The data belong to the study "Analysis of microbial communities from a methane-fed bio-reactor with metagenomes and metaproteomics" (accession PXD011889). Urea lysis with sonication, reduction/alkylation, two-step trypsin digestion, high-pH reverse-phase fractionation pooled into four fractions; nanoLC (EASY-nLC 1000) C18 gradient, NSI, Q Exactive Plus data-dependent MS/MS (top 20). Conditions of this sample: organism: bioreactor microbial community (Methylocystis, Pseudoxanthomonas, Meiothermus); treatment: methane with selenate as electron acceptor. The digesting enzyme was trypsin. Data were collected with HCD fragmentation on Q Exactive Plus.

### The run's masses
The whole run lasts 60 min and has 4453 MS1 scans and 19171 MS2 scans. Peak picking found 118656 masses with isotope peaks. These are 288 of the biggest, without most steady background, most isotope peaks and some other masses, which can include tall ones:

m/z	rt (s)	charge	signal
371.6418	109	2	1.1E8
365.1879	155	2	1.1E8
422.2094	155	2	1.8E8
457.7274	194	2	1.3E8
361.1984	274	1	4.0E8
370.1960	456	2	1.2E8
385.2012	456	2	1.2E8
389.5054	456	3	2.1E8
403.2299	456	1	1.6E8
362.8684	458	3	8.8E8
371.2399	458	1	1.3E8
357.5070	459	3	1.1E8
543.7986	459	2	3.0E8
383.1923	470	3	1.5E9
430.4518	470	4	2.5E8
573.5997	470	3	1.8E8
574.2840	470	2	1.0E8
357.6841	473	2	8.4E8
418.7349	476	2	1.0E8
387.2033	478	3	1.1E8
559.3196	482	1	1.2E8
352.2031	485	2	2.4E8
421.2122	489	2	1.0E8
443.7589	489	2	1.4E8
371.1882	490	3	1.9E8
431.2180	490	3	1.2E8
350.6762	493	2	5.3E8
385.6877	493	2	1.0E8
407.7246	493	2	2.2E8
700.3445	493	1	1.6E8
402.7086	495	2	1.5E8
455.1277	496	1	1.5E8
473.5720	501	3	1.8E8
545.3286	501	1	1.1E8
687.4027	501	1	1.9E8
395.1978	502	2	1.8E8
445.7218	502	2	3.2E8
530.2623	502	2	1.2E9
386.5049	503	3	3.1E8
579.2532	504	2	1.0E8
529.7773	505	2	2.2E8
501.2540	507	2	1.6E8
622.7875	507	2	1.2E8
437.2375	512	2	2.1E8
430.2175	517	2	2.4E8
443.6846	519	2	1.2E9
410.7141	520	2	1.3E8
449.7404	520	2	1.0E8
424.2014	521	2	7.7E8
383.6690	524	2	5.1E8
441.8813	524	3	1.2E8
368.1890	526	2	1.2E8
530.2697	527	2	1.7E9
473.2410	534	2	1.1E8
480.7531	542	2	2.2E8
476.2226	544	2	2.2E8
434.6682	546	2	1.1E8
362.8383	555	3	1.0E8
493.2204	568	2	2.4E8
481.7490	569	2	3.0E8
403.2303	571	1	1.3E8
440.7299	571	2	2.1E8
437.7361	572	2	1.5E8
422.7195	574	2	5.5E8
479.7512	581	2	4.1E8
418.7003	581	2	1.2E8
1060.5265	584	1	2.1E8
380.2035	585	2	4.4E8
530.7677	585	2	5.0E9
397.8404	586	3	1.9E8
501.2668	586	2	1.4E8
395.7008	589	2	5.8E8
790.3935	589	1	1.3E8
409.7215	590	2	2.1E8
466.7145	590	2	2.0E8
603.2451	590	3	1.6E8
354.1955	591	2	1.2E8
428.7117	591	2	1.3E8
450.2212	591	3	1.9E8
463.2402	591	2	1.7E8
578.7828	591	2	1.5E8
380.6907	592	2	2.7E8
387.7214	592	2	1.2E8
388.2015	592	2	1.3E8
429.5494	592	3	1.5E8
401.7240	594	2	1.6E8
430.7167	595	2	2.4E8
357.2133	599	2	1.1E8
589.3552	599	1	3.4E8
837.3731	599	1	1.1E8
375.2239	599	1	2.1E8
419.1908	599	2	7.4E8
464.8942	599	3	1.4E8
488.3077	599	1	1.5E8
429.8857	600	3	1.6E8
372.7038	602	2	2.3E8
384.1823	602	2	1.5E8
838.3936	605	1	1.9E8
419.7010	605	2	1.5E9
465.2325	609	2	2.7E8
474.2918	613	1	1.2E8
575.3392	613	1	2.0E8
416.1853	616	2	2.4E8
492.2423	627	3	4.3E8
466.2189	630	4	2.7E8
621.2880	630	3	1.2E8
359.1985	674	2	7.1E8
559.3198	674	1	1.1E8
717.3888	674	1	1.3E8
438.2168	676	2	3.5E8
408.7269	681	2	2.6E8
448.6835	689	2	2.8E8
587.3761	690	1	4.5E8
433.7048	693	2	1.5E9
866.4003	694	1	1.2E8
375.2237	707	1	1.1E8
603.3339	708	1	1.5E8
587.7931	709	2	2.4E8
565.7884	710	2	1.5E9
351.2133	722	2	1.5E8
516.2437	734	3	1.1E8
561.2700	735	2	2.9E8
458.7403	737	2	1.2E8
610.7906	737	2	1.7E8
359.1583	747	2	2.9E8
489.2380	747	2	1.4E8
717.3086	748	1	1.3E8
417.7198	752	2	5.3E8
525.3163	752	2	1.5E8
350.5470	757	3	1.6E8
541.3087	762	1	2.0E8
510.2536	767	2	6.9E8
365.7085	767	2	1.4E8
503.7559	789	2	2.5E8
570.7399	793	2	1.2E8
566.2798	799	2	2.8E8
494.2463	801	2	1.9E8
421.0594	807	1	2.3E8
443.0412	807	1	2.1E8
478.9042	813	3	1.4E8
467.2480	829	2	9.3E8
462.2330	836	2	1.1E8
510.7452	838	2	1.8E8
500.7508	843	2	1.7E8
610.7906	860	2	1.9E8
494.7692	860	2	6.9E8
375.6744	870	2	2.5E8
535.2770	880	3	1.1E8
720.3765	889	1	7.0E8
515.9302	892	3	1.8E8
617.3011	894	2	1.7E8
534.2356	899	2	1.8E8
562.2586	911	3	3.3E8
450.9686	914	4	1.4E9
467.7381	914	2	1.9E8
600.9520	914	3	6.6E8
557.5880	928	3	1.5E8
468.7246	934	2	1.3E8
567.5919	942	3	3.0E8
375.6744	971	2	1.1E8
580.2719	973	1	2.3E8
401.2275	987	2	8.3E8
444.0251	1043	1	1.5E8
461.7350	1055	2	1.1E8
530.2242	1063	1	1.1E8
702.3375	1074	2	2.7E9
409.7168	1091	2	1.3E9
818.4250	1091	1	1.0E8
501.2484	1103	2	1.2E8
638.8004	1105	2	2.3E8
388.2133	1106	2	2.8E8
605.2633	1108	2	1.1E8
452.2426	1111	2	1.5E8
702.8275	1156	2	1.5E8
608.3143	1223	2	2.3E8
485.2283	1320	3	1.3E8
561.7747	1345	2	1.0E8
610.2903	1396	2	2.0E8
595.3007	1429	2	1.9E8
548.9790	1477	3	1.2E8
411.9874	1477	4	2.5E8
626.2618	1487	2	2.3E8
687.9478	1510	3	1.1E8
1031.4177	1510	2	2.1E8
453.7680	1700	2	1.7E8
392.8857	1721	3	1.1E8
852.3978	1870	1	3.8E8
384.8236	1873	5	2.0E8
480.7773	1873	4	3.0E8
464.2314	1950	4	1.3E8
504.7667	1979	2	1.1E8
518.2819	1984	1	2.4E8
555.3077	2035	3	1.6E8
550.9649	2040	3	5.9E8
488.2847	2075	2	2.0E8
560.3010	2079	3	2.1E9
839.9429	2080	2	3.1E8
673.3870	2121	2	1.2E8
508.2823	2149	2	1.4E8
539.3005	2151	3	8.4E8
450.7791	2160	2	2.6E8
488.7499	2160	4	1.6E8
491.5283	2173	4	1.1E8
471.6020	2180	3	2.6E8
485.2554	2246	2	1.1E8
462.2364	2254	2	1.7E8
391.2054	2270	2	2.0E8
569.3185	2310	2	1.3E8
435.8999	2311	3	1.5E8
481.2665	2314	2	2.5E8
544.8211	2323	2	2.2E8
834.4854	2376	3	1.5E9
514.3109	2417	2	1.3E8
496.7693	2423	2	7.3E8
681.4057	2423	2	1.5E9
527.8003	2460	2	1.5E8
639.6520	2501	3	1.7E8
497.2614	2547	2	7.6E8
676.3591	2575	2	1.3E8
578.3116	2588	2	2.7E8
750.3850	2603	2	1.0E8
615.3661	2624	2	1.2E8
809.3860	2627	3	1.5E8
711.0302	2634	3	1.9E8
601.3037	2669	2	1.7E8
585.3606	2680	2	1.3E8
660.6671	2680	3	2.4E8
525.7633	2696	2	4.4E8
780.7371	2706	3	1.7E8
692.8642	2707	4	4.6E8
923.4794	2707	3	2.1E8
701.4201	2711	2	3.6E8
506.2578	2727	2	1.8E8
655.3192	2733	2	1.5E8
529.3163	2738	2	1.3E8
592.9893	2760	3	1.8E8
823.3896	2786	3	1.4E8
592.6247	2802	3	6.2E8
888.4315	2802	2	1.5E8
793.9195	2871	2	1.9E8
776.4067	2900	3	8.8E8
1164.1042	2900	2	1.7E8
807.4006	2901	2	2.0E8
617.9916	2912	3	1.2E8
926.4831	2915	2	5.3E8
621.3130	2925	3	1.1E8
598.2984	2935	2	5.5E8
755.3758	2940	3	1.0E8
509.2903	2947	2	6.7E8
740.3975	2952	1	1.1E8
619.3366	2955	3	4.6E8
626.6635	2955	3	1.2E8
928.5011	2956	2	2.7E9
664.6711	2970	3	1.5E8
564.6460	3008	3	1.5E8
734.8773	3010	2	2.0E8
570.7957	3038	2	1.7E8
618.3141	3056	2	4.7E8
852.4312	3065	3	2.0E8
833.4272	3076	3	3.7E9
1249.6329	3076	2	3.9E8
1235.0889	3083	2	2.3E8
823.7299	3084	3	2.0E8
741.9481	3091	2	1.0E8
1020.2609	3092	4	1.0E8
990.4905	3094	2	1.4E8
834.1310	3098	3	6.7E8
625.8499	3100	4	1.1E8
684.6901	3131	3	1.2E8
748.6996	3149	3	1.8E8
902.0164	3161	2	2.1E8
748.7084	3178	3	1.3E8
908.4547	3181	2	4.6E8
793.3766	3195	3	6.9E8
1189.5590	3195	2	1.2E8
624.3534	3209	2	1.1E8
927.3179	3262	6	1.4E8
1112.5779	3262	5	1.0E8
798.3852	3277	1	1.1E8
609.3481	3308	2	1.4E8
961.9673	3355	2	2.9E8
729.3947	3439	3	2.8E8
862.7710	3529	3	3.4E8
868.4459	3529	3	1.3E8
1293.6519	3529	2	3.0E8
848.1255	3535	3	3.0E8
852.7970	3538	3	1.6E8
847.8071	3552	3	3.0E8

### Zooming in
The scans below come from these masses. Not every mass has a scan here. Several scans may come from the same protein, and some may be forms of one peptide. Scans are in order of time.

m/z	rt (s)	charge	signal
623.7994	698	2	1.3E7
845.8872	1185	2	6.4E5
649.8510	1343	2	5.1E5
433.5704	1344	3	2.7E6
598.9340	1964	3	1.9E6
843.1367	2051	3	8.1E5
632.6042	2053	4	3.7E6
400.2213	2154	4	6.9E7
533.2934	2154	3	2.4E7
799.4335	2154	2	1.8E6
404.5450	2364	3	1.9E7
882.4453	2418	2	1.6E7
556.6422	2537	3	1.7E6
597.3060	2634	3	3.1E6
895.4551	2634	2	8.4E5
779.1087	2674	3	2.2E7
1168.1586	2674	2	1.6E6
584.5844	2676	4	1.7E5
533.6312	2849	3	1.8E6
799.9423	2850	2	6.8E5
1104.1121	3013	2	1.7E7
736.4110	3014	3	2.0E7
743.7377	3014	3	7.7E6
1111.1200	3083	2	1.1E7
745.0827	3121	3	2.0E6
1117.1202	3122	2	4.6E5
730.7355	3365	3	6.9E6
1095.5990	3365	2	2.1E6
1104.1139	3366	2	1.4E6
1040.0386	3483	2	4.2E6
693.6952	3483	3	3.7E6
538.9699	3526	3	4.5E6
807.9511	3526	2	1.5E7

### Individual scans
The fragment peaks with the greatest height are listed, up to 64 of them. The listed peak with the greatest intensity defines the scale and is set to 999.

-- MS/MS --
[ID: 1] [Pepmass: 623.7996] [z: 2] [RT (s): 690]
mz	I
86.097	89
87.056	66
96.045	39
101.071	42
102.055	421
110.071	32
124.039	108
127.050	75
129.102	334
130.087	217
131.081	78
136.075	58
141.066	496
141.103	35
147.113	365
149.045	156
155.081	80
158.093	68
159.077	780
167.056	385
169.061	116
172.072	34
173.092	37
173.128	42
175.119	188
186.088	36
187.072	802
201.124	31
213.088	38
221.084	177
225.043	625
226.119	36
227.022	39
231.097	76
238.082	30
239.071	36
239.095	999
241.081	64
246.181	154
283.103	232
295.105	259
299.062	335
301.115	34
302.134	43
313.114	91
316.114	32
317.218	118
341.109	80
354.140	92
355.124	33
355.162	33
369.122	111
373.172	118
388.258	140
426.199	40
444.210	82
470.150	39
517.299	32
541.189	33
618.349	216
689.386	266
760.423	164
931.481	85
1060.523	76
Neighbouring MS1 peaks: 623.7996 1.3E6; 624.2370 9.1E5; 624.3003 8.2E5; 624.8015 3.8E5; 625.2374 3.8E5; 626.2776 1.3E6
Peptide call: GEEGNAATEAAVK, firm
Protein: Serine hydroxymethyltransferase (glyA, A0A3G8M4P7, Methylocystis rosea)
Peak identities:
immonium N 87.056
immonium E 102.055
y1-H2O 129.102
y1-NH3 130.087
y1 147.113
a2 159.077
b2-H2O 169.061
b2 187.072
y2 246.181
EGN-H2O internal 283.103
EGN internal 301.115
ATE internal 302.134
b3 316.114
y3 317.218
b4-H2O 355.124
AATE internal 373.172
y4 388.258
b5-NH3 470.150
y5 517.299
b6-NH3 541.189
y6 618.349
y7 689.386
y8 760.423
y10 931.481
y11 1060.523

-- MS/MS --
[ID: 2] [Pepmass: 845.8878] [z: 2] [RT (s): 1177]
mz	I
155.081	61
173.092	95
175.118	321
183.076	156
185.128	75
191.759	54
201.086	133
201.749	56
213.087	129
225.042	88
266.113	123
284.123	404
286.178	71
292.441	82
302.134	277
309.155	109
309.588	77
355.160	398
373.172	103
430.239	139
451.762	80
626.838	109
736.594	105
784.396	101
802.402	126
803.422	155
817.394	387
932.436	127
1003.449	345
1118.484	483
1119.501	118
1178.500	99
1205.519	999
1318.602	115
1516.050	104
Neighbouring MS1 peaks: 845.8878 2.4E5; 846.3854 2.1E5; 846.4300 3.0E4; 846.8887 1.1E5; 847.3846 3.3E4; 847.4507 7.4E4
Peptide call: EATALSDADVQC(cam)SPAR, firm
Protein: a variant or close relative of Type 2A encapsulin shell protein SrpI-like domain-containing protein (LMG27198_24460, A0A9W6GV50, Methylocystis echinoides)
Peak identities:
a2 173.092
y1 175.118
b2-H2O 183.076
AL internal 185.128
b2 201.086
b3-H2O 284.123
TAL internal 286.178
b3 302.134
b4-H2O 355.160
b4 373.172
y4 430.239
y7 817.394
y10 1118.484
y11 1205.519
y12 1318.602

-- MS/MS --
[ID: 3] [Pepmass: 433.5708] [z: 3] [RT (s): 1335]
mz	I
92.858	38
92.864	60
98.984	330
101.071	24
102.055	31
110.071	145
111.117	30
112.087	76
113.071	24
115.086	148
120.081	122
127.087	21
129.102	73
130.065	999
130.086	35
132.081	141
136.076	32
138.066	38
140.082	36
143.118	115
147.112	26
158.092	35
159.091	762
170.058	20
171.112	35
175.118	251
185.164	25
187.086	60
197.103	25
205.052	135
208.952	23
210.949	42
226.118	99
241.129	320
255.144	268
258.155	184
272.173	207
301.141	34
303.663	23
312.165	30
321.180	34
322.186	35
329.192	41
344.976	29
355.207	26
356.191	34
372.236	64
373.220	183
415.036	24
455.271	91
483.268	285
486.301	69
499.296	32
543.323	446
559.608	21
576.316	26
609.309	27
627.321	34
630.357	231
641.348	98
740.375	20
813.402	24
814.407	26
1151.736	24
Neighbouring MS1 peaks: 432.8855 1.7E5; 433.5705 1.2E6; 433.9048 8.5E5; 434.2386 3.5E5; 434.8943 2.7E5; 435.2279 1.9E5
Peptide call: TRPQWSGITPR, firm
Protein: Type 2A encapsulin shell protein SrpI-like domain-containing protein (LMG27198_24460, A0A9W6GV50, Methylocystis echinoides)
Peak identities:
immonium Q 101.071
immonium R-NH3 112.087
GI-CO internal 143.118
y1-NH3 158.092
immonium W 159.091
GI internal 171.112
y1 175.118
PQ internal 226.118
b2-NH3 241.129
y2-NH3 255.144
b2 258.155
y2 272.173
b3 355.207
y3-NH3 356.191
y3 373.220
a4 455.271
b4 483.268
y4 486.301
y5 543.323
y6 630.357
b7 813.402

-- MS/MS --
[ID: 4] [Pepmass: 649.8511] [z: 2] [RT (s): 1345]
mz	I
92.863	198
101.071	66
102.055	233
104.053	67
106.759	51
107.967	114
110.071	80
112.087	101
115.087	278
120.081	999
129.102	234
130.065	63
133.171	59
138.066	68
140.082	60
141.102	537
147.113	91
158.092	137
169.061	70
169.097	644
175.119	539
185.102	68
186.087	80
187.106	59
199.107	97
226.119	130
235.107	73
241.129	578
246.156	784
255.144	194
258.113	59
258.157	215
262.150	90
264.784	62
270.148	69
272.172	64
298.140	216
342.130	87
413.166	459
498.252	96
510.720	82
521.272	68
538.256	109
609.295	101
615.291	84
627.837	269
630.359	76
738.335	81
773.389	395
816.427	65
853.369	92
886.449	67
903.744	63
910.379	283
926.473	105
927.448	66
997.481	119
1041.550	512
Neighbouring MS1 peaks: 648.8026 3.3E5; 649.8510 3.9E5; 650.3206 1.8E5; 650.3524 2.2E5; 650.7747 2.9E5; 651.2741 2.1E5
Same neutral mass as scan 3, in a different charge state and at about the same time. The peaks in common include scan 3's b2, y1, y2 and y6.
Peptide call: TRPQWSGITPR, firm
Protein: Type 2A encapsulin shell protein SrpI-like domain-containing protein (LMG27198_24460, A0A9W6GV50, Methylocystis echinoides)
Peak identities:
immonium Q 101.071
immonium R-NH3 112.087
y1-NH3 158.092
y1 175.119
b2-NH3 241.129
y2-NH3 255.144
b2 258.157
y2 272.172
y9++ 521.272
y6 630.359
y7 816.427
b8 926.473
y9 1041.550

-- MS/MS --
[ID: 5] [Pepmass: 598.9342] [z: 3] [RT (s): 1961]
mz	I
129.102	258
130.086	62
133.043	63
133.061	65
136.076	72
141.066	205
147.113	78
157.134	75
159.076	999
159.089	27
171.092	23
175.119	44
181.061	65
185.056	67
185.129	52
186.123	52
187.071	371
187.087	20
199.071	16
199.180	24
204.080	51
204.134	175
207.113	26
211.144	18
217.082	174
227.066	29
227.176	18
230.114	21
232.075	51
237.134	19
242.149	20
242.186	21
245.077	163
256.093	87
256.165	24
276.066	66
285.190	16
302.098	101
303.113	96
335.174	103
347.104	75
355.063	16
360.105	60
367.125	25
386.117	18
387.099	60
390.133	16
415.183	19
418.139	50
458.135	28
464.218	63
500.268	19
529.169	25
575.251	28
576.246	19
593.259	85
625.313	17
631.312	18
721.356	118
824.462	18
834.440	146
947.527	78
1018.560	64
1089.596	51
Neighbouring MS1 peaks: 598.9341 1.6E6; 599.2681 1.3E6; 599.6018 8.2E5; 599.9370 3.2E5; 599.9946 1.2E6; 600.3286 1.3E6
Peptide call: no confident match

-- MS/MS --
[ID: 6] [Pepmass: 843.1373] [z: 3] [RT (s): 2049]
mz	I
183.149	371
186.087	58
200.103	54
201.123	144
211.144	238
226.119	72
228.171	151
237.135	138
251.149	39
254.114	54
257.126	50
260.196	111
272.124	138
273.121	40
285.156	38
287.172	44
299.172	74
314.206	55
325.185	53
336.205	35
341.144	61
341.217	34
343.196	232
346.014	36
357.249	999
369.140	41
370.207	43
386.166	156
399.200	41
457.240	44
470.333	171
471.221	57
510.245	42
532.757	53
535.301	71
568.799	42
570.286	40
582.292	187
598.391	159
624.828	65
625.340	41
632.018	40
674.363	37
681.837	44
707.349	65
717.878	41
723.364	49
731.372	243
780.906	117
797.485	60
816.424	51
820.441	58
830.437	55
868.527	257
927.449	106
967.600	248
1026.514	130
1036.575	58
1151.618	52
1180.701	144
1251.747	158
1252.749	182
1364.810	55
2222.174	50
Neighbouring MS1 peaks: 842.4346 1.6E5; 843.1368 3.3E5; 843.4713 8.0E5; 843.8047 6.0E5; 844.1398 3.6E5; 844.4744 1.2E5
Peptide call: VKDNPTSGQVHLANVVAAQGALPIK, firm
Protein: Heme-binding protein (LMG27198_13450, A0A9W6GSN7, Methylocystis echinoides)
Peak identities:
GQ internal 186.087
AQ internal 200.103
b2-NH3 211.144
b2 228.171
VH internal 237.135
HL internal 251.149
AQG internal 257.126
y2 260.196
SGQ internal 273.121
GQV internal 285.156
LAN internal 299.172
b3-H2O 325.185
VVAA internal 341.217
b3 343.196
y3 357.249
VAAQ internal 370.207
b4 457.240
y4 470.333
PTSGQ internal 471.221
PTSGQV internal 570.286
b11++ 582.292
y6 598.391
b14++ 731.372
b15++ 780.906
y8 797.485
b16++ 830.437
y9 868.527
b9 927.449
y10 967.600
b10 1026.514
y12 1180.701
y13 1251.747
y13 13C 1252.749
y14 1364.810

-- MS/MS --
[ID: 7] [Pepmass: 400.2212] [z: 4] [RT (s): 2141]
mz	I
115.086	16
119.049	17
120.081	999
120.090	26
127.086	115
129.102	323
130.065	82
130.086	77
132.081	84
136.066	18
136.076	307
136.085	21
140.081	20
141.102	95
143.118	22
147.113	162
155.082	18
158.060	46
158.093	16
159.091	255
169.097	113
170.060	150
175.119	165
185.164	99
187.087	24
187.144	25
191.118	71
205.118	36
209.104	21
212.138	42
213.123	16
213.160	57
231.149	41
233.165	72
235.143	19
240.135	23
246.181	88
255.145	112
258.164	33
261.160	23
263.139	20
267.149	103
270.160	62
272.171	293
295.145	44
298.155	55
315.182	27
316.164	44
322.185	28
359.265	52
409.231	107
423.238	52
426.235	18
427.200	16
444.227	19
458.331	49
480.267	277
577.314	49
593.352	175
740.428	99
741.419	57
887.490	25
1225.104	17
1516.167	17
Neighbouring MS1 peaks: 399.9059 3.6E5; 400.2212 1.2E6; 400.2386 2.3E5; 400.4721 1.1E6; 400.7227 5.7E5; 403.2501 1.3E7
Peptide call: VWKEPAFFLAHPR, firm
Protein: Type 2A encapsulin shell protein SrpI-like domain-containing protein (LMG27198_24460, A0A9W6GV50, Methylocystis echinoides)
Peak identities:
immonium F 120.081
PA-CO internal 141.102
y1-NH3 158.093
immonium W 159.091
PA internal 169.097
y1 175.119
y3++ 205.118
AH internal 209.104
FL-CO internal 233.165
y2-NH3 255.145
FL internal 261.160
FF-CO internal 267.149
y2 272.171
FF internal 295.145
WK internal 315.182
PAF internal 316.164
LAH internal 322.185
y3 409.231
KEPA internal 426.235
WKE internal 444.227
y4 480.267
y5 593.352
y7 887.490

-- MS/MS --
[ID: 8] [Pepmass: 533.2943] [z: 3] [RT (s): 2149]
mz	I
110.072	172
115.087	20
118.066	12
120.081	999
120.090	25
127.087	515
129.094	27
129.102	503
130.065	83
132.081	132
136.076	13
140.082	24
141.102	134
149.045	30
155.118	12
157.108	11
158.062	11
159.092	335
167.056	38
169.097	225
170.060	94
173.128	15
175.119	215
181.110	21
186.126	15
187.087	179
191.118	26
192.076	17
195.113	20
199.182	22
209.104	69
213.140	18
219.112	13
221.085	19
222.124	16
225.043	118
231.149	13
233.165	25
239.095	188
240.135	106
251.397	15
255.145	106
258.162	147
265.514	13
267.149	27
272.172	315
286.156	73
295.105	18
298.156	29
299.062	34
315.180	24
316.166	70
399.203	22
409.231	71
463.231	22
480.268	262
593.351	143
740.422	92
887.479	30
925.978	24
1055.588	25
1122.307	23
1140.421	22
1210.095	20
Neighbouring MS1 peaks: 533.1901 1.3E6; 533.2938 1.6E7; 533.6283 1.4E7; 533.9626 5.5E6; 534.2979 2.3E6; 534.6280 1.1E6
The same neutral mass as scan 7, at another charge and at about the same time. Shared peaks include that scan's y1, y2, y3, y4 and y5.
Peptide call: VWKEPAFFLAHPR, firm
Protein: Type 2A encapsulin shell protein SrpI-like domain-containing protein (LMG27198_24460, A0A9W6GV50, Methylocystis echinoides)
Peak identities:
immonium H 110.072
immonium F 120.081
PA-CO internal 141.102
y1-H2O 157.108
immonium W 159.092
PA internal 169.097
y1 175.119
AH-CO internal 181.110
AF-CO internal 191.118
AH internal 209.104
AF internal 219.112
y2-NH3 255.145
a2 258.162
y2 272.172
b2 286.156
WK internal 315.180
PAF internal 316.166
y3 409.231
PAFF internal 463.231
y4 480.268
y5 593.351
y6 740.422
y9 1055.588

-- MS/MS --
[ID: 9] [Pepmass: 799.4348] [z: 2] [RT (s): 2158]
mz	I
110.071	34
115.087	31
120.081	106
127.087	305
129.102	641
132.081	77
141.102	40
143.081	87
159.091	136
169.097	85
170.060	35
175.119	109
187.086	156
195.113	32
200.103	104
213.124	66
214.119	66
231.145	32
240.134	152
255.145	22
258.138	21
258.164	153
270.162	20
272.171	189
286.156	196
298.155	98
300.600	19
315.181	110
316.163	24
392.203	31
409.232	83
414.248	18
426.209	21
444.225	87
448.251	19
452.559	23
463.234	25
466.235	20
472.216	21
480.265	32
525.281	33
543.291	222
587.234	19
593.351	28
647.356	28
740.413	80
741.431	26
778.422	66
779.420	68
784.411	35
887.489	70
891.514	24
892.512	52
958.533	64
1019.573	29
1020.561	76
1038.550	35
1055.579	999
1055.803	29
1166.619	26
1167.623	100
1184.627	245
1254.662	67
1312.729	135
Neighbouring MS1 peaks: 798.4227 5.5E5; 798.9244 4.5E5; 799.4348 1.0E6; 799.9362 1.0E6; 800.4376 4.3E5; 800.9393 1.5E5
Same neutral mass as scan 7, at another charge and at about the same time. The peaks in common include that scan's y1, y2, y3, y4, y5 and y7.
Peptide call: VWKEPAFFLAHPR, firm
Protein: Type 2A encapsulin shell protein SrpI-like domain-containing protein (LMG27198_24460, A0A9W6GV50, Methylocystis echinoides)
Peak identities:
immonium H 110.071
immonium F 120.081
PA-CO internal 141.102
immonium W 159.091
PA internal 169.097
y1 175.119
y2-NH3 255.145
a2 258.164
y2 272.171
b2 286.156
WK internal 315.181
PAF internal 316.163
y3-NH3 392.203
y3 409.232
b3 414.248
WKE internal 444.225
y4-NH3 463.234
y4 480.265
b4-H2O 525.281
b4 543.291
y5 593.351
PAFFLA internal 647.356
y6 740.413
y7 887.489
y8 958.533
y9-NH3 1038.550
y9 1055.579
y10-H2O 1166.619
y10 1184.627
y11 1312.729

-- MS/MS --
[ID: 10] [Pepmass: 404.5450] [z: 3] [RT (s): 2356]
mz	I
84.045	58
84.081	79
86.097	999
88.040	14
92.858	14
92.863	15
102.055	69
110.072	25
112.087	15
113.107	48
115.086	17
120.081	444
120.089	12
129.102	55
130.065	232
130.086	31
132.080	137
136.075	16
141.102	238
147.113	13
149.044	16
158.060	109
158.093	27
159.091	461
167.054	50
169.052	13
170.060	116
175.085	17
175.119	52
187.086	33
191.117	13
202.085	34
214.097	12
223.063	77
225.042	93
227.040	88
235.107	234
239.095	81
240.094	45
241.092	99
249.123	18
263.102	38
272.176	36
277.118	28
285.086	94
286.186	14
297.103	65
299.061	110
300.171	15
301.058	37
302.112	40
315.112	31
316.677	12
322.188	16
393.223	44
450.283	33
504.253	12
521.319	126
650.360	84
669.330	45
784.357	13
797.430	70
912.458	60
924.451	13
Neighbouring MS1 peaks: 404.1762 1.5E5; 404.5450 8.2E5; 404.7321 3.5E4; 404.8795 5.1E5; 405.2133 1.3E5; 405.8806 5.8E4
Peptide call: IWDFEAFRK, firm
Protein: a variant or close relative of Serine hydroxymethyltransferase (glyA, A0A3G8M4P7, Methylocystis rosea)
Peak identities:
immonium E-H2O 84.045
immonium K-NH3 84.081
immonium L/I 86.097
immonium D 88.040
immonium E 102.055
immonium R-NH3 112.087
immonium F 120.081
y1-H2O 129.102
y1-NH3 130.086
y1 147.113
immonium W 159.091
DF-CO internal 235.107
FE-CO internal 249.123
DF internal 263.102
a2 272.176
FE internal 277.118
y2-NH3 286.186
b2 300.171
WD internal 302.112
y5-H2O++ 316.677
y3 450.283
EAFR internal 504.253
y4 521.319
y5 650.360
y6 797.430
y7 912.458

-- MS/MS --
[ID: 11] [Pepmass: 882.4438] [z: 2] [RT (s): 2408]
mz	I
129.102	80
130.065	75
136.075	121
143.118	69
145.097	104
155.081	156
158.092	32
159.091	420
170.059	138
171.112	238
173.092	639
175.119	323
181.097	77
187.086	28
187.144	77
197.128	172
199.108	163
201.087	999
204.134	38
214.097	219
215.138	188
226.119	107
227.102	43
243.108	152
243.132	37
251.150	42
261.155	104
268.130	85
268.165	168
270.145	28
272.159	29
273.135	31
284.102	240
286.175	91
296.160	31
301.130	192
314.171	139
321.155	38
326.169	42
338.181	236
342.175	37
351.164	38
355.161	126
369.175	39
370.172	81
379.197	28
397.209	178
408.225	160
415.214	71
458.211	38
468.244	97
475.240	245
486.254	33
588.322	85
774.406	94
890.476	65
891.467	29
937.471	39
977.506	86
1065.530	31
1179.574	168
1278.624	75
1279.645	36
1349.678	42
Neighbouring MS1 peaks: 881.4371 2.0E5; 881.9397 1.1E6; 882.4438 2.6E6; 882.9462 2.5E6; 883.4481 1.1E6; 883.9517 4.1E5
Peptide call: AELTAVNQYWLHYR, firm
Protein: Bacterioferritin (bfr, A0A3G8M880, Methylocystis rosea)
Peak identities:
immonium Y 136.075
AV-CO internal 143.118
y1-NH3 158.092
immonium W 159.091
AV internal 171.112
a2 173.092
y1 175.119
LT-CO internal 187.144
LT-H2O internal 197.128
b2 201.087
LT internal 215.138
NQ internal 243.108
EL internal 243.132
LH internal 251.150
TAV internal 272.159
HY-CO internal 273.135
a3 286.175
b3-H2O 296.160
HY internal 301.130
b3 314.171
y2-NH3 321.155
y2 338.181
VNQ internal 342.175
b4-H2O 397.209
b4 415.214
y3-NH3 458.211
b5-H2O 468.244
y3 475.240
b5 486.254
y4 588.322
y5 774.406
y6 937.471
y7 1065.530
y8 1179.574
y9 1278.624
y10 1349.678

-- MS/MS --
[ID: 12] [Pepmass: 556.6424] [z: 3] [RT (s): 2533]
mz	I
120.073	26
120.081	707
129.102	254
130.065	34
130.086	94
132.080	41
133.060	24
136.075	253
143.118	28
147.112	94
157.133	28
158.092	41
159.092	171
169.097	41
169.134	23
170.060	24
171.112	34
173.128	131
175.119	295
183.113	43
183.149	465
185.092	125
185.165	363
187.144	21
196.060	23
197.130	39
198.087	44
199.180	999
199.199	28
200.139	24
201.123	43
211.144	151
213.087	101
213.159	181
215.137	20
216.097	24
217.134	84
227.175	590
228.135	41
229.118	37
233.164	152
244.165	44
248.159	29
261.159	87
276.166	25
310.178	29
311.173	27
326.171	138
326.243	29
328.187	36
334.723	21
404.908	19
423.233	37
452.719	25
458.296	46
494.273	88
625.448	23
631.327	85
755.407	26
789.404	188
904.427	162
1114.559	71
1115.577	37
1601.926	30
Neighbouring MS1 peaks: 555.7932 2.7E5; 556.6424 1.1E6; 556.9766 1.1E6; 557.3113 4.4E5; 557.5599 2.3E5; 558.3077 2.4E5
Peptide call: IIIVDPIDGTHAFTR, firm
Protein: 3'(2'),5'-bisphosphate nucleotidase CysQ (LMG27198_16800, A0A9W6GTK5, Methylocystis echinoides)
Peak identities:
immonium F 120.081
y1-NH3 158.092
y1 175.119
PI-CO internal 183.149
DP-CO internal 185.092
IV-CO internal 185.165
a2 199.180
ID-CO internal 201.123
PI internal 211.144
DP internal 213.087
IV internal 213.159
b2 227.175
ID internal 229.118
y2 276.166
DPI internal 326.171
IIV internal 326.243
IVD internal 328.187
y3 423.233
y8++ 452.719
y4 494.273
y5 631.327
y7 789.404
y8 904.427
y10 1114.559

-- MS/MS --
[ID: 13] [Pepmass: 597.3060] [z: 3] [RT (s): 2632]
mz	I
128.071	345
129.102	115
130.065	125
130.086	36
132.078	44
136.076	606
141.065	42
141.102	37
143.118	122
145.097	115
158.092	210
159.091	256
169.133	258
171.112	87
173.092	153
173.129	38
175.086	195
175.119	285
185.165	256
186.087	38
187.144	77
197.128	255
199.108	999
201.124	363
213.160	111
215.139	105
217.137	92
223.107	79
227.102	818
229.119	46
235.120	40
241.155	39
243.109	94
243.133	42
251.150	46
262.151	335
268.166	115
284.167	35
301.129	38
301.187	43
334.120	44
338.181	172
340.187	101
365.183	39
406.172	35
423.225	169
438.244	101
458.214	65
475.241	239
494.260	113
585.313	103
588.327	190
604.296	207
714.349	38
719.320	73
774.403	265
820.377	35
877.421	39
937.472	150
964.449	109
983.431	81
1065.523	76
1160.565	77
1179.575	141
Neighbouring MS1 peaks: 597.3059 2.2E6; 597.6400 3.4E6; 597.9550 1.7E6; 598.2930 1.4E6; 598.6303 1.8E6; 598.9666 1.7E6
Relative to scan 11, the neutral mass is about 26.02 Da heavier. Recurring here: scan 11's y1, y2, y3, y4, y5, y6, y7 and y8. Shifted by that mass: scan 11's b2 to 227.102, b3 to 340.187.
Peptide call: (+26)-AELTAVNQYWLHYR, good
Protein: Bacterioferritin (bfr, A0A3G8M880, Methylocystis rosea)
Peak identities:
immonium Y 136.076
AV-CO internal 143.118
TA-CO internal 145.097
y1-NH3 158.092
immonium W 159.091
AV internal 171.112
TA internal 173.092
y1 175.119
LT-CO internal 187.144
LT-H2O internal 197.128
a2 199.108
LT internal 215.139
b2 227.102
NQ internal 243.109
EL internal 243.133
LH internal 251.150
HY internal 301.129
y2 338.181
b3 340.187
NQY internal 406.172
b4-H2O 423.225
y3-NH3 458.214
y3 475.241
b5-H2O 494.260
y4 588.327
y5 774.403
y6 937.472
y7 1065.523
y8 1179.575

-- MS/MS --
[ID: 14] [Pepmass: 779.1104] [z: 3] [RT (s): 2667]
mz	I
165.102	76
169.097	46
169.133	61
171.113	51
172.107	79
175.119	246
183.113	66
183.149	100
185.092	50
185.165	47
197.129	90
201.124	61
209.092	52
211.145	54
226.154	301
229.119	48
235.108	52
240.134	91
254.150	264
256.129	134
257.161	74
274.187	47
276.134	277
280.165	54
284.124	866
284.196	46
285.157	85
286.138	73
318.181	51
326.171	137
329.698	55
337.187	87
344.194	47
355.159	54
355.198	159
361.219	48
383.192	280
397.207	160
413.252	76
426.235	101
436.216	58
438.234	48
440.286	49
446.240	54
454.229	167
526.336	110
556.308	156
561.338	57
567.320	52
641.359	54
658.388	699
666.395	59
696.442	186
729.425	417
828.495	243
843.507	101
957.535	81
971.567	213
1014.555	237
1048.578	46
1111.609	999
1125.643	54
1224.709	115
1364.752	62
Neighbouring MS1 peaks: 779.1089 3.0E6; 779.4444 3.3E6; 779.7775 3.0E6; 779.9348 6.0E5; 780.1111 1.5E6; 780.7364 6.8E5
Peptide call: KQGVIGLFQPGVPGEVAPSLSVR, firm
Protein: Type 2A encapsulin shell protein SrpI-like domain-containing protein (LMG27198_24460, A0A9W6GV50, Methylocystis echinoides)
Peak identities:
AP internal 169.097
VP-CO internal 169.133
IG internal 171.113
y3-H2O++ 172.107
y1 175.119
SL-H2O internal 183.113
PS internal 185.092
VP internal 197.129
SL internal 201.124
EV internal 229.119
b2-NH3 240.134
PGV internal 254.150
APS internal 256.129
b2 257.161
y2 274.187
FQ internal 276.134
PGE internal 284.124
IGL internal 284.196
QGV internal 285.157
GEV internal 286.138
GLF internal 318.181
y6++ 329.698
y3-NH3 344.194
VAPS internal 355.198
y3 361.219
VPGE internal 383.192
EVAP internal 397.207
b4 413.252
GLFQ internal 446.240
PGEVA internal 454.229
b5 526.336
y11++ 556.308
y5 561.338
y6-NH3 641.359
y6 658.388
b7 696.442
y7 729.425
y8 828.495
b8 843.507
y9 957.535
b9 971.567
y10 1014.555
y11 1111.609
b11 1125.643
b12 1224.709
y14 1364.752

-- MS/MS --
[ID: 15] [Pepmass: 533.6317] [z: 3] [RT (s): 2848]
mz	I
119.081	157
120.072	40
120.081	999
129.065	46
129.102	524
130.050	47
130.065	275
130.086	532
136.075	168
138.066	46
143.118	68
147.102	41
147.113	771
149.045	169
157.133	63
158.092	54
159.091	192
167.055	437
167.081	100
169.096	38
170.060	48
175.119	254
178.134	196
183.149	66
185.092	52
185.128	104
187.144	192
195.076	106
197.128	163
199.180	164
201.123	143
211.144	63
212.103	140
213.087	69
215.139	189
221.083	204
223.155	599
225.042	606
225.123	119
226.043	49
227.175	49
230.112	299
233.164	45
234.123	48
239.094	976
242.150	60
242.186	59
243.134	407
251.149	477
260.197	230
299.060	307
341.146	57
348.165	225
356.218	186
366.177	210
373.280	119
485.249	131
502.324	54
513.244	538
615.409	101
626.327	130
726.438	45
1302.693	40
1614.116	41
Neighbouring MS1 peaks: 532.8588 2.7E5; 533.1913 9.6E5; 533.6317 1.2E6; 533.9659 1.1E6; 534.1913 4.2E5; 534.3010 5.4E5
Peptide call: HIDFLETQLELIK, firm
Protein: Bacterioferritin (bfr, A0A3G8M880, Methylocystis rosea)
Peak identities:
immonium F 120.081
y1-H2O 129.102
y1-NH3 130.086
y1 147.113
y3++ 187.144
a2 223.155
y2-H2O 242.186
b2 251.149
y2 260.197
b3-H2O 348.165
LEL internal 356.218
b3 366.177
y3 373.280
a4 485.249
y4 502.324
b4 513.244
y5 615.409
b5 626.327
y6-NH3 726.438

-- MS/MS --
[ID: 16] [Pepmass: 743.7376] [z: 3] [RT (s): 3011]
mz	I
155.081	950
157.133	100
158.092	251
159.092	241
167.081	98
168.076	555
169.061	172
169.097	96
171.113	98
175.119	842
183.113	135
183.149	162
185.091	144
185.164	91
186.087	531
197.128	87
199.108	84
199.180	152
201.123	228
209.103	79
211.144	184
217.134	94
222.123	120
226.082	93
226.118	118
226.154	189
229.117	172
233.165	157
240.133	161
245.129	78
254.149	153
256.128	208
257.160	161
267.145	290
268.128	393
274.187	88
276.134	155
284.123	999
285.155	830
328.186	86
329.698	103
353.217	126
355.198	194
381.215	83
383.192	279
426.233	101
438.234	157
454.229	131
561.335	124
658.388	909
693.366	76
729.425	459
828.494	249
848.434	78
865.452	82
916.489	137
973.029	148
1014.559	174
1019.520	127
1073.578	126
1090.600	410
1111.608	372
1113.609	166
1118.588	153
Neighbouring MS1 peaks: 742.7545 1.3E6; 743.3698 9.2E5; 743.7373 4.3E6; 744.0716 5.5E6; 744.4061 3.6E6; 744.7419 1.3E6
Peptide call: none found

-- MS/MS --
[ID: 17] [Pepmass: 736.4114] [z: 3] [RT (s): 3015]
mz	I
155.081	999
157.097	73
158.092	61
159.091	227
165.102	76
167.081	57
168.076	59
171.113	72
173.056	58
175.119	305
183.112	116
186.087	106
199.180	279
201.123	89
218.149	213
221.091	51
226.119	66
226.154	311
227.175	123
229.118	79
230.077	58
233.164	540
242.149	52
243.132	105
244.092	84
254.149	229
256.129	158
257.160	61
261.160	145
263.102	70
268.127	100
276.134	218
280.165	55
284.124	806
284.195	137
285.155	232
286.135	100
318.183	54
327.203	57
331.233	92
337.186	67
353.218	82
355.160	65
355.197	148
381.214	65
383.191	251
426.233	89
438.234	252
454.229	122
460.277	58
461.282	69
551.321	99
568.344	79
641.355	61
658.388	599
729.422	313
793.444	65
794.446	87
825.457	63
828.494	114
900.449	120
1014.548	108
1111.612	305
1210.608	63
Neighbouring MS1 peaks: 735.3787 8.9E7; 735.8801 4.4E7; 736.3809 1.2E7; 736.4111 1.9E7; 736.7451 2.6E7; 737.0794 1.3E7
Against scan 14, the neutral mass is about 128.10 Da lighter. Shared peaks include scan 14's y1, y6, y7, y8, y10 and y11. Shifted by that mass: scan 14's b4 to 285.155 (b3 here), b7 to 568.344 (b6 here).
Peptide call: QGVIGLFQPGVPGEVAPSLSVR, good
Protein: Type 2A encapsulin shell protein SrpI-like domain-containing protein (LMG27198_24460, A0A9W6GV50, Methylocystis echinoides)
Peak identities:
a2 158.092
b2-H2O 168.076
y1 175.119
b2 186.087
PGV internal 254.149
APS internal 256.129
a3 257.160
b3-NH3 268.127
PGE internal 284.124
IGL internal 284.195
b3 285.155
GLF internal 318.183
GVIG internal 327.203
VAPS internal 355.197
b4-NH3 381.214
VPGE internal 383.191
b5-NH3 438.234
PGEVA internal 454.229
b6-NH3 551.321
b6 568.344
y6-NH3 641.355
y6 658.388
y7 729.422
b8-H2O 825.457
y8 828.494
y10 1014.548
y11 1111.612

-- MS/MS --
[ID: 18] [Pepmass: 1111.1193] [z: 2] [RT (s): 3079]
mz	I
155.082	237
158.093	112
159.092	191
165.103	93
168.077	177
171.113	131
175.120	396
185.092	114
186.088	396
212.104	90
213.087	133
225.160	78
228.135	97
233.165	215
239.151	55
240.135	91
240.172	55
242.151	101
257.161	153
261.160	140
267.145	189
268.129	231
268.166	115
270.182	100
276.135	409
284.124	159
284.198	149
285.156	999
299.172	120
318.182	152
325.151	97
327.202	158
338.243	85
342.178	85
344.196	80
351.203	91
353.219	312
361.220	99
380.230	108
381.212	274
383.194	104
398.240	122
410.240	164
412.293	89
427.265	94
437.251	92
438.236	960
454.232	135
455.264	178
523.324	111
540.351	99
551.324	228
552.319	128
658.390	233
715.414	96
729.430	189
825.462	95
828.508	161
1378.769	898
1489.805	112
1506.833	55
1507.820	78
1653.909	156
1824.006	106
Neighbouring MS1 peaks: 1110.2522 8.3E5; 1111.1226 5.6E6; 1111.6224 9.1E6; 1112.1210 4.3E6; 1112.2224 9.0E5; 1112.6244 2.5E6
Relative to scan 17, this peptide measures about 14.01 Da heavier. The peaks in common include scan 17's b2, b3, y1, y6, y7 and y8.
Peptide call: QGVIGLFQPGVPGE(me)VAPSLSVR, fair
Protein: Type 2A encapsulin shell protein SrpI-like domain-containing protein (LMG27198_24460, A0A9W6GV50, Methylocystis echinoides), if the peptide is right
Peak identities:
PG internal 155.082
a2 158.093
b2-H2O 168.077
IG internal 171.113
y1 175.120
PS internal 185.092
b2 186.088
LF-CO internal 233.165
a3 257.161
LF internal 261.160
b3-H2O 267.145
b3-NH3 268.129
VAP internal 268.166
GVI internal 270.182
FQ internal 276.135
IGL internal 284.198
b3 285.156
GLF internal 318.182
GVIG internal 327.202
y3-NH3 344.196
PGVP internal 351.203
y3 361.220
b4-H2O 380.230
b4-NH3 381.212
b4 398.240
a5 427.265
b5-H2O 437.251
b5-NH3 438.236
b5 455.264
b6-NH3 551.324
y6 658.390
b7 715.414
y7 729.430
b8-H2O 825.462
y8 828.508
y14 1378.769
y15-NH3 1489.805
y15 1506.833
y16 1653.909
y18 1824.006

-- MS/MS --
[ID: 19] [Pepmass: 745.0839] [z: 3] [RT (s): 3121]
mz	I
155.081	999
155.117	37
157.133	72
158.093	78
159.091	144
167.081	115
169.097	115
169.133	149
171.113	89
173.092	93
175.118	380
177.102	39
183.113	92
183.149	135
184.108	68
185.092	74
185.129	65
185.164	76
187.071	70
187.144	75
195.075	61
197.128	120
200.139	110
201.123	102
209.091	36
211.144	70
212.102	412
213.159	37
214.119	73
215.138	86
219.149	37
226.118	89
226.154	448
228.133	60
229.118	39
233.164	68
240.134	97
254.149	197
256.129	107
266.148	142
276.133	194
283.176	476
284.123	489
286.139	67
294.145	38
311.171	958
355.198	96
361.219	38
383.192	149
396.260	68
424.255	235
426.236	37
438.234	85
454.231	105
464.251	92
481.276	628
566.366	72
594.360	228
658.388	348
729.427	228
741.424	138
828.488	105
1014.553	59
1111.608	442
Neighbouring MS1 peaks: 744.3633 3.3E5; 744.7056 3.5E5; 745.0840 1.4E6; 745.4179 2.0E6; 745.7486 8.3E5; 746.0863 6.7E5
Compared with scan 17, the neutral mass is about 26.02 Da heavier. The peaks in common include that scan's y1, y6, y7, y8, y10 and y11. Moved by the same mass: scan 17's b2 to 212.102, b3 to 311.171, b6 to 594.360.
Peptide call: (+26)-QGVIGLFQPGVPGEVAPSLSVR, good
Protein: Type 2A encapsulin shell protein SrpI-like domain-containing protein (LMG27198_24460, A0A9W6GV50, Methylocystis echinoides)
Peak identities:
b1 155.081
y1-NH3 158.093
PS-H2O internal 167.081
AP internal 169.097
VP-CO internal 169.133
IG internal 171.113
y1 175.118
SL-H2O internal 183.113
a2 184.108
PS internal 185.092
VI-CO internal 185.164
GE internal 187.071
b2-NH3 195.075
VP internal 197.128
SL internal 201.123
b2 212.102
VI internal 213.159
QP internal 226.118
EV internal 229.118
PGV internal 254.149
APS internal 256.129
FQ internal 276.133
a3 283.176
PGE internal 284.123
GEV internal 286.139
b3-NH3 294.145
b3 311.171
VAPS internal 355.198
y3 361.219
VPGE internal 383.192
a4 396.260
b4 424.255
PGEVA internal 454.231
b5-NH3 464.251
b5 481.276
a6 566.366
b6 594.360
y6 658.388
y7 729.427
b7 741.424
y8 828.488
y10 1014.553
y11 1111.608

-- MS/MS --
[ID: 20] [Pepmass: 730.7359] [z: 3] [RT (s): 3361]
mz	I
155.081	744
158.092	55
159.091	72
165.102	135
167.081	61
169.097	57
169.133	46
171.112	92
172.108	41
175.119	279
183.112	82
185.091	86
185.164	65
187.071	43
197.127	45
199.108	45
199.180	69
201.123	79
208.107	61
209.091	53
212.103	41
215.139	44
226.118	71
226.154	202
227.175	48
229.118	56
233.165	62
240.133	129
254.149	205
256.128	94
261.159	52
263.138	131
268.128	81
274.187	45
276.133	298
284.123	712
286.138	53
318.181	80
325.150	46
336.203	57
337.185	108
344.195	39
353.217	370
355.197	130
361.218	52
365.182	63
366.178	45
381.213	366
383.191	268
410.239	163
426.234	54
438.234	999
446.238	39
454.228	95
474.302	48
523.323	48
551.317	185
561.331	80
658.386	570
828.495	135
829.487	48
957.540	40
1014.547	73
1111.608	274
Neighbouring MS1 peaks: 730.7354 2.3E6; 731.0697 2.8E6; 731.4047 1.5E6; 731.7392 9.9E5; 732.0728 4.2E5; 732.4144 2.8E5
Against scan 17, the neutral mass is about 17.03 Da lighter. Recurring here: that scan's y1, y6, y8, y10 and y11. Moved by the same mass: scan 17's b3 to 268.128, b6 to 551.317.
Peptide call: (pyro)-QGVIGLFQPGVPGEVAPSLSVR, firm
Protein: Type 2A encapsulin shell protein SrpI-like domain-containing protein (LMG27198_24460, A0A9W6GV50, Methylocystis echinoides)
Peak identities:
y1-NH3 158.092
y3-H2O++ 172.108
y1 175.119
a3 240.133
PGV internal 254.149
APS internal 256.128
b3 268.128
y2 274.187
PGE internal 284.123
GEV internal 286.138
GLF internal 318.181
y3-NH3 344.195
a4 353.217
VAPS internal 355.197
y3 361.218
b4 381.213
VPGE internal 383.191
a5 410.239
b5 438.234
GLFQ internal 446.238
PGEVA internal 454.228
y4 474.302
a6 523.323
b6 551.317
y5 561.331
y6 658.386
y8 828.495
y9 957.540
y10 1014.547
y11 1111.608

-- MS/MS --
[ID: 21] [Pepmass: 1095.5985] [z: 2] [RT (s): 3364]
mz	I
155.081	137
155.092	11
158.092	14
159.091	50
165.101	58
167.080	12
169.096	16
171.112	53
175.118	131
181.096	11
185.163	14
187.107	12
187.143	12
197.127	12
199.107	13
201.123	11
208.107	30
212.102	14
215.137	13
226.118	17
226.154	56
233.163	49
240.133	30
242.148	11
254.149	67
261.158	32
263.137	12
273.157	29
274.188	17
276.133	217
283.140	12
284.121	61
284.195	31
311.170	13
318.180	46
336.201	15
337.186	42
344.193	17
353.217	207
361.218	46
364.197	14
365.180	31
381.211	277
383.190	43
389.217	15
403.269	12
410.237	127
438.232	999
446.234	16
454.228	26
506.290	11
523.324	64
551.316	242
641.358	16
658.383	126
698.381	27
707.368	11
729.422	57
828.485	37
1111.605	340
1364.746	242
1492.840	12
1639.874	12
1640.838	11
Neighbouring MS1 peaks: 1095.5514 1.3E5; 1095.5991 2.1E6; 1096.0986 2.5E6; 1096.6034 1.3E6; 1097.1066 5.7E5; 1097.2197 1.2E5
The same neutral mass as scan 20, in a different charge state and at about the same time. Shared peaks include scan 20's b5, b6, y1, y2, y3, y6, y8 and y11.
Peptide call: (pyro)-QGVIGLFQPGVPGEVAPSLSVR, firm
Protein: Type 2A encapsulin shell protein SrpI-like domain-containing protein (LMG27198_24460, A0A9W6GV50, Methylocystis echinoides)
Peak identities:
PG internal 155.081
y1-NH3 158.092
AP internal 169.096
IG internal 171.112
y1 175.118
SV internal 187.107
VP internal 197.127
SL internal 201.123
QP internal 226.118
LF-CO internal 233.163
a3 240.133
PGV internal 254.149
LF internal 261.158
y2 274.188
FQ internal 276.133
QPG internal 283.140
PGE internal 284.121
IGL internal 284.195
GVPG internal 311.170
GLF internal 318.180
y3-NH3 344.193
a4 353.217
y3 361.218
b4 381.211
VPGE internal 383.190
LFQ internal 389.217
a5 410.237
b5 438.232
GLFQ internal 446.234
PGEVA internal 454.228
a6 523.324
b6 551.316
y6-NH3 641.358
y6 658.383
b7 698.381
y7 729.422
y8 828.485
y11 1111.605
y14 1364.746
y16 1639.874

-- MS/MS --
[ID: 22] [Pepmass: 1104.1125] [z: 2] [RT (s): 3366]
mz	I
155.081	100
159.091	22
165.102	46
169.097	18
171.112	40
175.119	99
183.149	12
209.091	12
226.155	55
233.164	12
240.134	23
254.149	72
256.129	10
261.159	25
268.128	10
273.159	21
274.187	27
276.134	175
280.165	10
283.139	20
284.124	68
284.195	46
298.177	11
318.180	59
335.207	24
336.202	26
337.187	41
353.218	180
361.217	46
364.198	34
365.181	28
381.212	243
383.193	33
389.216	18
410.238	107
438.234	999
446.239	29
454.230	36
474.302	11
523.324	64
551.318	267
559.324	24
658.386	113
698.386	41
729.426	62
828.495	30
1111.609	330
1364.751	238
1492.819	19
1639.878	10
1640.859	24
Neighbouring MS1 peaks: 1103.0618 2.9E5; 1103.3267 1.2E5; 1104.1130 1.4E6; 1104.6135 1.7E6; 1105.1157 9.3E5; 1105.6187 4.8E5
The same neutral mass as scan 17, at another charge, but 6 min later. Recurring here: scan 17's y1, y6, y7, y8 and y11.
Peptide call: QGVIGLFQPGVPGEVAPSLSVR, firm
Protein: Type 2A encapsulin shell protein SrpI-like domain-containing protein (LMG27198_24460, A0A9W6GV50, Methylocystis echinoides)
Peak identities:
PG internal 155.081
AP internal 169.097
IG internal 171.112
y1 175.119
LF-CO internal 233.164
PGV internal 254.149
APS internal 256.129
LF internal 261.159
b3-NH3 268.128
y2 274.187
FQ internal 276.134
PSL-H2O internal 280.165
QPG internal 283.139
PGE internal 284.124
IGL internal 284.195
PSL internal 298.177
GLF internal 318.180
y3 361.217
b4-NH3 381.212
VPGE internal 383.193
LFQ internal 389.216
b5-NH3 438.234
GLFQ internal 446.239
PGEVA internal 454.230
y4 474.302
b6-NH3 551.318
y6 658.386
b7-NH3 698.386
y7 729.426
y8 828.495
y11 1111.609
y14 1364.751
y15 1492.819
y16 1639.878

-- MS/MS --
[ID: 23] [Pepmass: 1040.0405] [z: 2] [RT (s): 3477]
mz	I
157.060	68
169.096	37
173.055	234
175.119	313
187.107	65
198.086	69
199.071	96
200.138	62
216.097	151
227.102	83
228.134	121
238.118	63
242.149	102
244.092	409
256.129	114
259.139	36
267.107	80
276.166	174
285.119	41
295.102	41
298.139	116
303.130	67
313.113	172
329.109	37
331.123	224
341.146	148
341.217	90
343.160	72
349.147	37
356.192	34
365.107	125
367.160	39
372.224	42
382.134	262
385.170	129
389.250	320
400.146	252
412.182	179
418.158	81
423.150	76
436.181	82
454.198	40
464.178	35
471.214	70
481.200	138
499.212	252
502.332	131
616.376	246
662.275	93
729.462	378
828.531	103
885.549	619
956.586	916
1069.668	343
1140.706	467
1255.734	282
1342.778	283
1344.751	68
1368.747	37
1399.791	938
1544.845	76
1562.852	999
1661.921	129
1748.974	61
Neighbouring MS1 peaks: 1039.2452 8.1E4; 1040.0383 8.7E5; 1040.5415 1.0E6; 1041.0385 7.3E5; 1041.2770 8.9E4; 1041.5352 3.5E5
Peptide call: DGASSIYGSDAIAGVVNIITR, good
Protein: TonB-dependent receptor (IAE60_08200, A0A7G9TGZ4, Pseudoxanthomonas mexicana)
Peak identities:
b2 173.055
y1 175.119
a3 216.097
AGV internal 228.134
IAG internal 242.149
b3 244.092
y2-NH3 259.139
y2 276.166
a4 303.130
b4-H2O 313.113
b4 331.123
NII internal 341.217
y3-NH3 372.224
y3 389.250
b5-H2O 400.146
b5 418.158
YGSD internal 423.150
y4 502.332
y5 616.376
y14-NH3 1368.747
y16 1661.921

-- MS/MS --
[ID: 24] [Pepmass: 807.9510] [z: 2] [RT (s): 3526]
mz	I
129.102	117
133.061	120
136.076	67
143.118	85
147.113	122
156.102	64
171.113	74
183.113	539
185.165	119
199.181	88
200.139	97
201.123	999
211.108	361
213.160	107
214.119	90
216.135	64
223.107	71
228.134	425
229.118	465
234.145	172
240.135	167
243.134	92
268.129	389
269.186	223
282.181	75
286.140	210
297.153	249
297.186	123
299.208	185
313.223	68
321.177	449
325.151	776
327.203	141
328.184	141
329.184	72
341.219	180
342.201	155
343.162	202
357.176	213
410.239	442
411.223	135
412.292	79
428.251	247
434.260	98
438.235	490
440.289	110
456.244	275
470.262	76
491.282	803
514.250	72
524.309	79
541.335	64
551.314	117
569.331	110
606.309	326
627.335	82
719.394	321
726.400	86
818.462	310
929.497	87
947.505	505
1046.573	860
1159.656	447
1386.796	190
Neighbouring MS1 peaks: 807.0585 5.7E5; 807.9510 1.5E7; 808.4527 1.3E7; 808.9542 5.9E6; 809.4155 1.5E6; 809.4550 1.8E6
Peptide call: Q(deam)VGGLIVEVLDGLSSK, firm
Protein: a variant or close relative of Serine hydroxymethyltransferase (glyA, A0A3G8M4P7, Methylocystis rosea)
Peak identities:
y1-H2O 129.102
GL-CO internal 143.118
y1 147.113
GL internal 171.113
IV-CO internal 185.165
a2 201.123
b2-H2O 211.108
IV internal 213.160
VGG internal 214.119
y2-H2O 216.135
GGL internal 228.134
b2 229.118
y2 234.145
b3-H2O 268.129
b3 286.140
y3 321.177
b4-H2O 325.151
VGGL internal 327.203
VEV internal 328.184
GGLI internal 341.219
IVE internal 342.201
b4 343.162
a5 428.251
y4 434.260
b5-H2O 438.235
b5 456.244
y5 491.282
a6 541.335
b6-H2O 551.314
b6 569.331
y6 606.309
y7 719.394
y8 818.462
y9-H2O 929.497
y9 947.505
y10 1046.573
y11 1159.656
y14 1386.796

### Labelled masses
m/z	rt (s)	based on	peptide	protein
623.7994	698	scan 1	GEEGNAATEAAVK	glyA
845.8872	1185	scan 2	EATALSDADVQC(cam)SPAR	a variant or close relative of Type 2A encapsulin shell protein SrpI-like domain-containing protein (A0A9W6GV50)
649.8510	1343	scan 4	TRPQWSGITPR	Type 2A encapsulin shell protein SrpI-like domain-containing protein (A0A9W6GV50)
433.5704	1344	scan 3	TRPQWSGITPR	Type 2A encapsulin shell protein SrpI-like domain-containing protein (A0A9W6GV50)
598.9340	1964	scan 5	unknown	-
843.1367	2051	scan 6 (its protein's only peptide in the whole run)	VKDNPTSGQVHLANVVAAQGALPIK	Heme-binding protein (A0A9W6GSN7) (rests on one peptide)
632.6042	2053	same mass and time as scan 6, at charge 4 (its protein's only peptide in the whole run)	VKDNPTSGQVHLANVVAAQGALPIK	Heme-binding protein (A0A9W6GSN7) (rests on one peptide)
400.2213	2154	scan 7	VWKEPAFFLAHPR	Type 2A encapsulin shell protein SrpI-like domain-containing protein (A0A9W6GV50)
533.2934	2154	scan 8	VWKEPAFFLAHPR	Type 2A encapsulin shell protein SrpI-like domain-containing protein (A0A9W6GV50)
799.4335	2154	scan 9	VWKEPAFFLAHPR	Type 2A encapsulin shell protein SrpI-like domain-containing protein (A0A9W6GV50)
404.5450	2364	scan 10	IWDFEAFRK	a variant or close relative of glyA
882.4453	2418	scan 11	AELTAVNQYWLHYR	bfr
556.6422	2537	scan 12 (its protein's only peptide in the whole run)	IIIVDPIDGTHAFTR	3'(2'),5'-bisphosphate nucleotidase CysQ (A0A9W6GTK5) (rests on one peptide)
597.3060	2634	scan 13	(+26)-AELTAVNQYWLHYR	bfr
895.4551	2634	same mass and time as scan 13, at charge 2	(+26)-AELTAVNQYWLHYR	bfr
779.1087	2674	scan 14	KQGVIGLFQPGVPGEVAPSLSVR	Type 2A encapsulin shell protein SrpI-like domain-containing protein (A0A9W6GV50)
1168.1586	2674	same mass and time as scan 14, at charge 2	KQGVIGLFQPGVPGEVAPSLSVR	Type 2A encapsulin shell protein SrpI-like domain-containing protein (A0A9W6GV50)
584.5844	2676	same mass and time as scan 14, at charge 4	KQGVIGLFQPGVPGEVAPSLSVR	Type 2A encapsulin shell protein SrpI-like domain-containing protein (A0A9W6GV50)
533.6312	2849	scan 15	HIDFLETQLELIK	bfr
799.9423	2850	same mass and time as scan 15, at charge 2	HIDFLETQLELIK	bfr
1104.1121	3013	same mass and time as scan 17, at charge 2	QGVIGLFQPGVPGEVAPSLSVR	Type 2A encapsulin shell protein SrpI-like domain-containing protein (A0A9W6GV50)
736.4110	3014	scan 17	QGVIGLFQPGVPGEVAPSLSVR	Type 2A encapsulin shell protein SrpI-like domain-containing protein (A0A9W6GV50)
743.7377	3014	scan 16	unknown	-
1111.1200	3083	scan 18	QGVIGLFQPGVPGE(me)VAPSLSVR (uncertain)	Type 2A encapsulin shell protein SrpI-like domain-containing protein (A0A9W6GV50), if the peptide is right
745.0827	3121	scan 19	(+26)-QGVIGLFQPGVPGEVAPSLSVR	Type 2A encapsulin shell protein SrpI-like domain-containing protein (A0A9W6GV50)
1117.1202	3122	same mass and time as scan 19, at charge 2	(+26)-QGVIGLFQPGVPGEVAPSLSVR	Type 2A encapsulin shell protein SrpI-like domain-containing protein (A0A9W6GV50)
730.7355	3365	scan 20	(pyro)-QGVIGLFQPGVPGEVAPSLSVR	Type 2A encapsulin shell protein SrpI-like domain-containing protein (A0A9W6GV50)
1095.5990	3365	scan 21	(pyro)-QGVIGLFQPGVPGEVAPSLSVR	Type 2A encapsulin shell protein SrpI-like domain-containing protein (A0A9W6GV50)
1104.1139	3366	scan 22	QGVIGLFQPGVPGEVAPSLSVR	Type 2A encapsulin shell protein SrpI-like domain-containing protein (A0A9W6GV50)
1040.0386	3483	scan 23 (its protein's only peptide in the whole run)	DGASSIYGSDAIAGVVNIITR	TonB-dependent receptor (A0A7G9TGZ4) (rests on one peptide)
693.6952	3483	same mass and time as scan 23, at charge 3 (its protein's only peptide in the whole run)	DGASSIYGSDAIAGVVNIITR	TonB-dependent receptor (A0A7G9TGZ4) (rests on one peptide)
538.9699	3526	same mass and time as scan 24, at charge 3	Q(deam)VGGLIVEVLDGLSSK	a variant or close relative of glyA
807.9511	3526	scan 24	Q(deam)VGGLIVEVLDGLSSK	a variant or close relative of glyA

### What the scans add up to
- Scans 1, 10 and 24: 3 peptides of Serine hydroxymethyltransferase (glyA, A0A3G8M4P7, Methylocystis rosea) or of its close relatives.
- Scans 2, 3, 4, 7, 8, 9, 14, 17, 19, 20, 21 and 22: 5 peptides of Type 2A encapsulin shell protein SrpI-like domain-containing protein (LMG27198_24460, A0A9W6GV50, Methylocystis echinoides) or of its close relatives. Scan 18 may belong here too.
- Scans 11, 13 and 15: 2 peptides of Bacterioferritin (bfr, A0A3G8M880, Methylocystis rosea). These scans cover residues 17-30 and 130-142 of its 160 residues.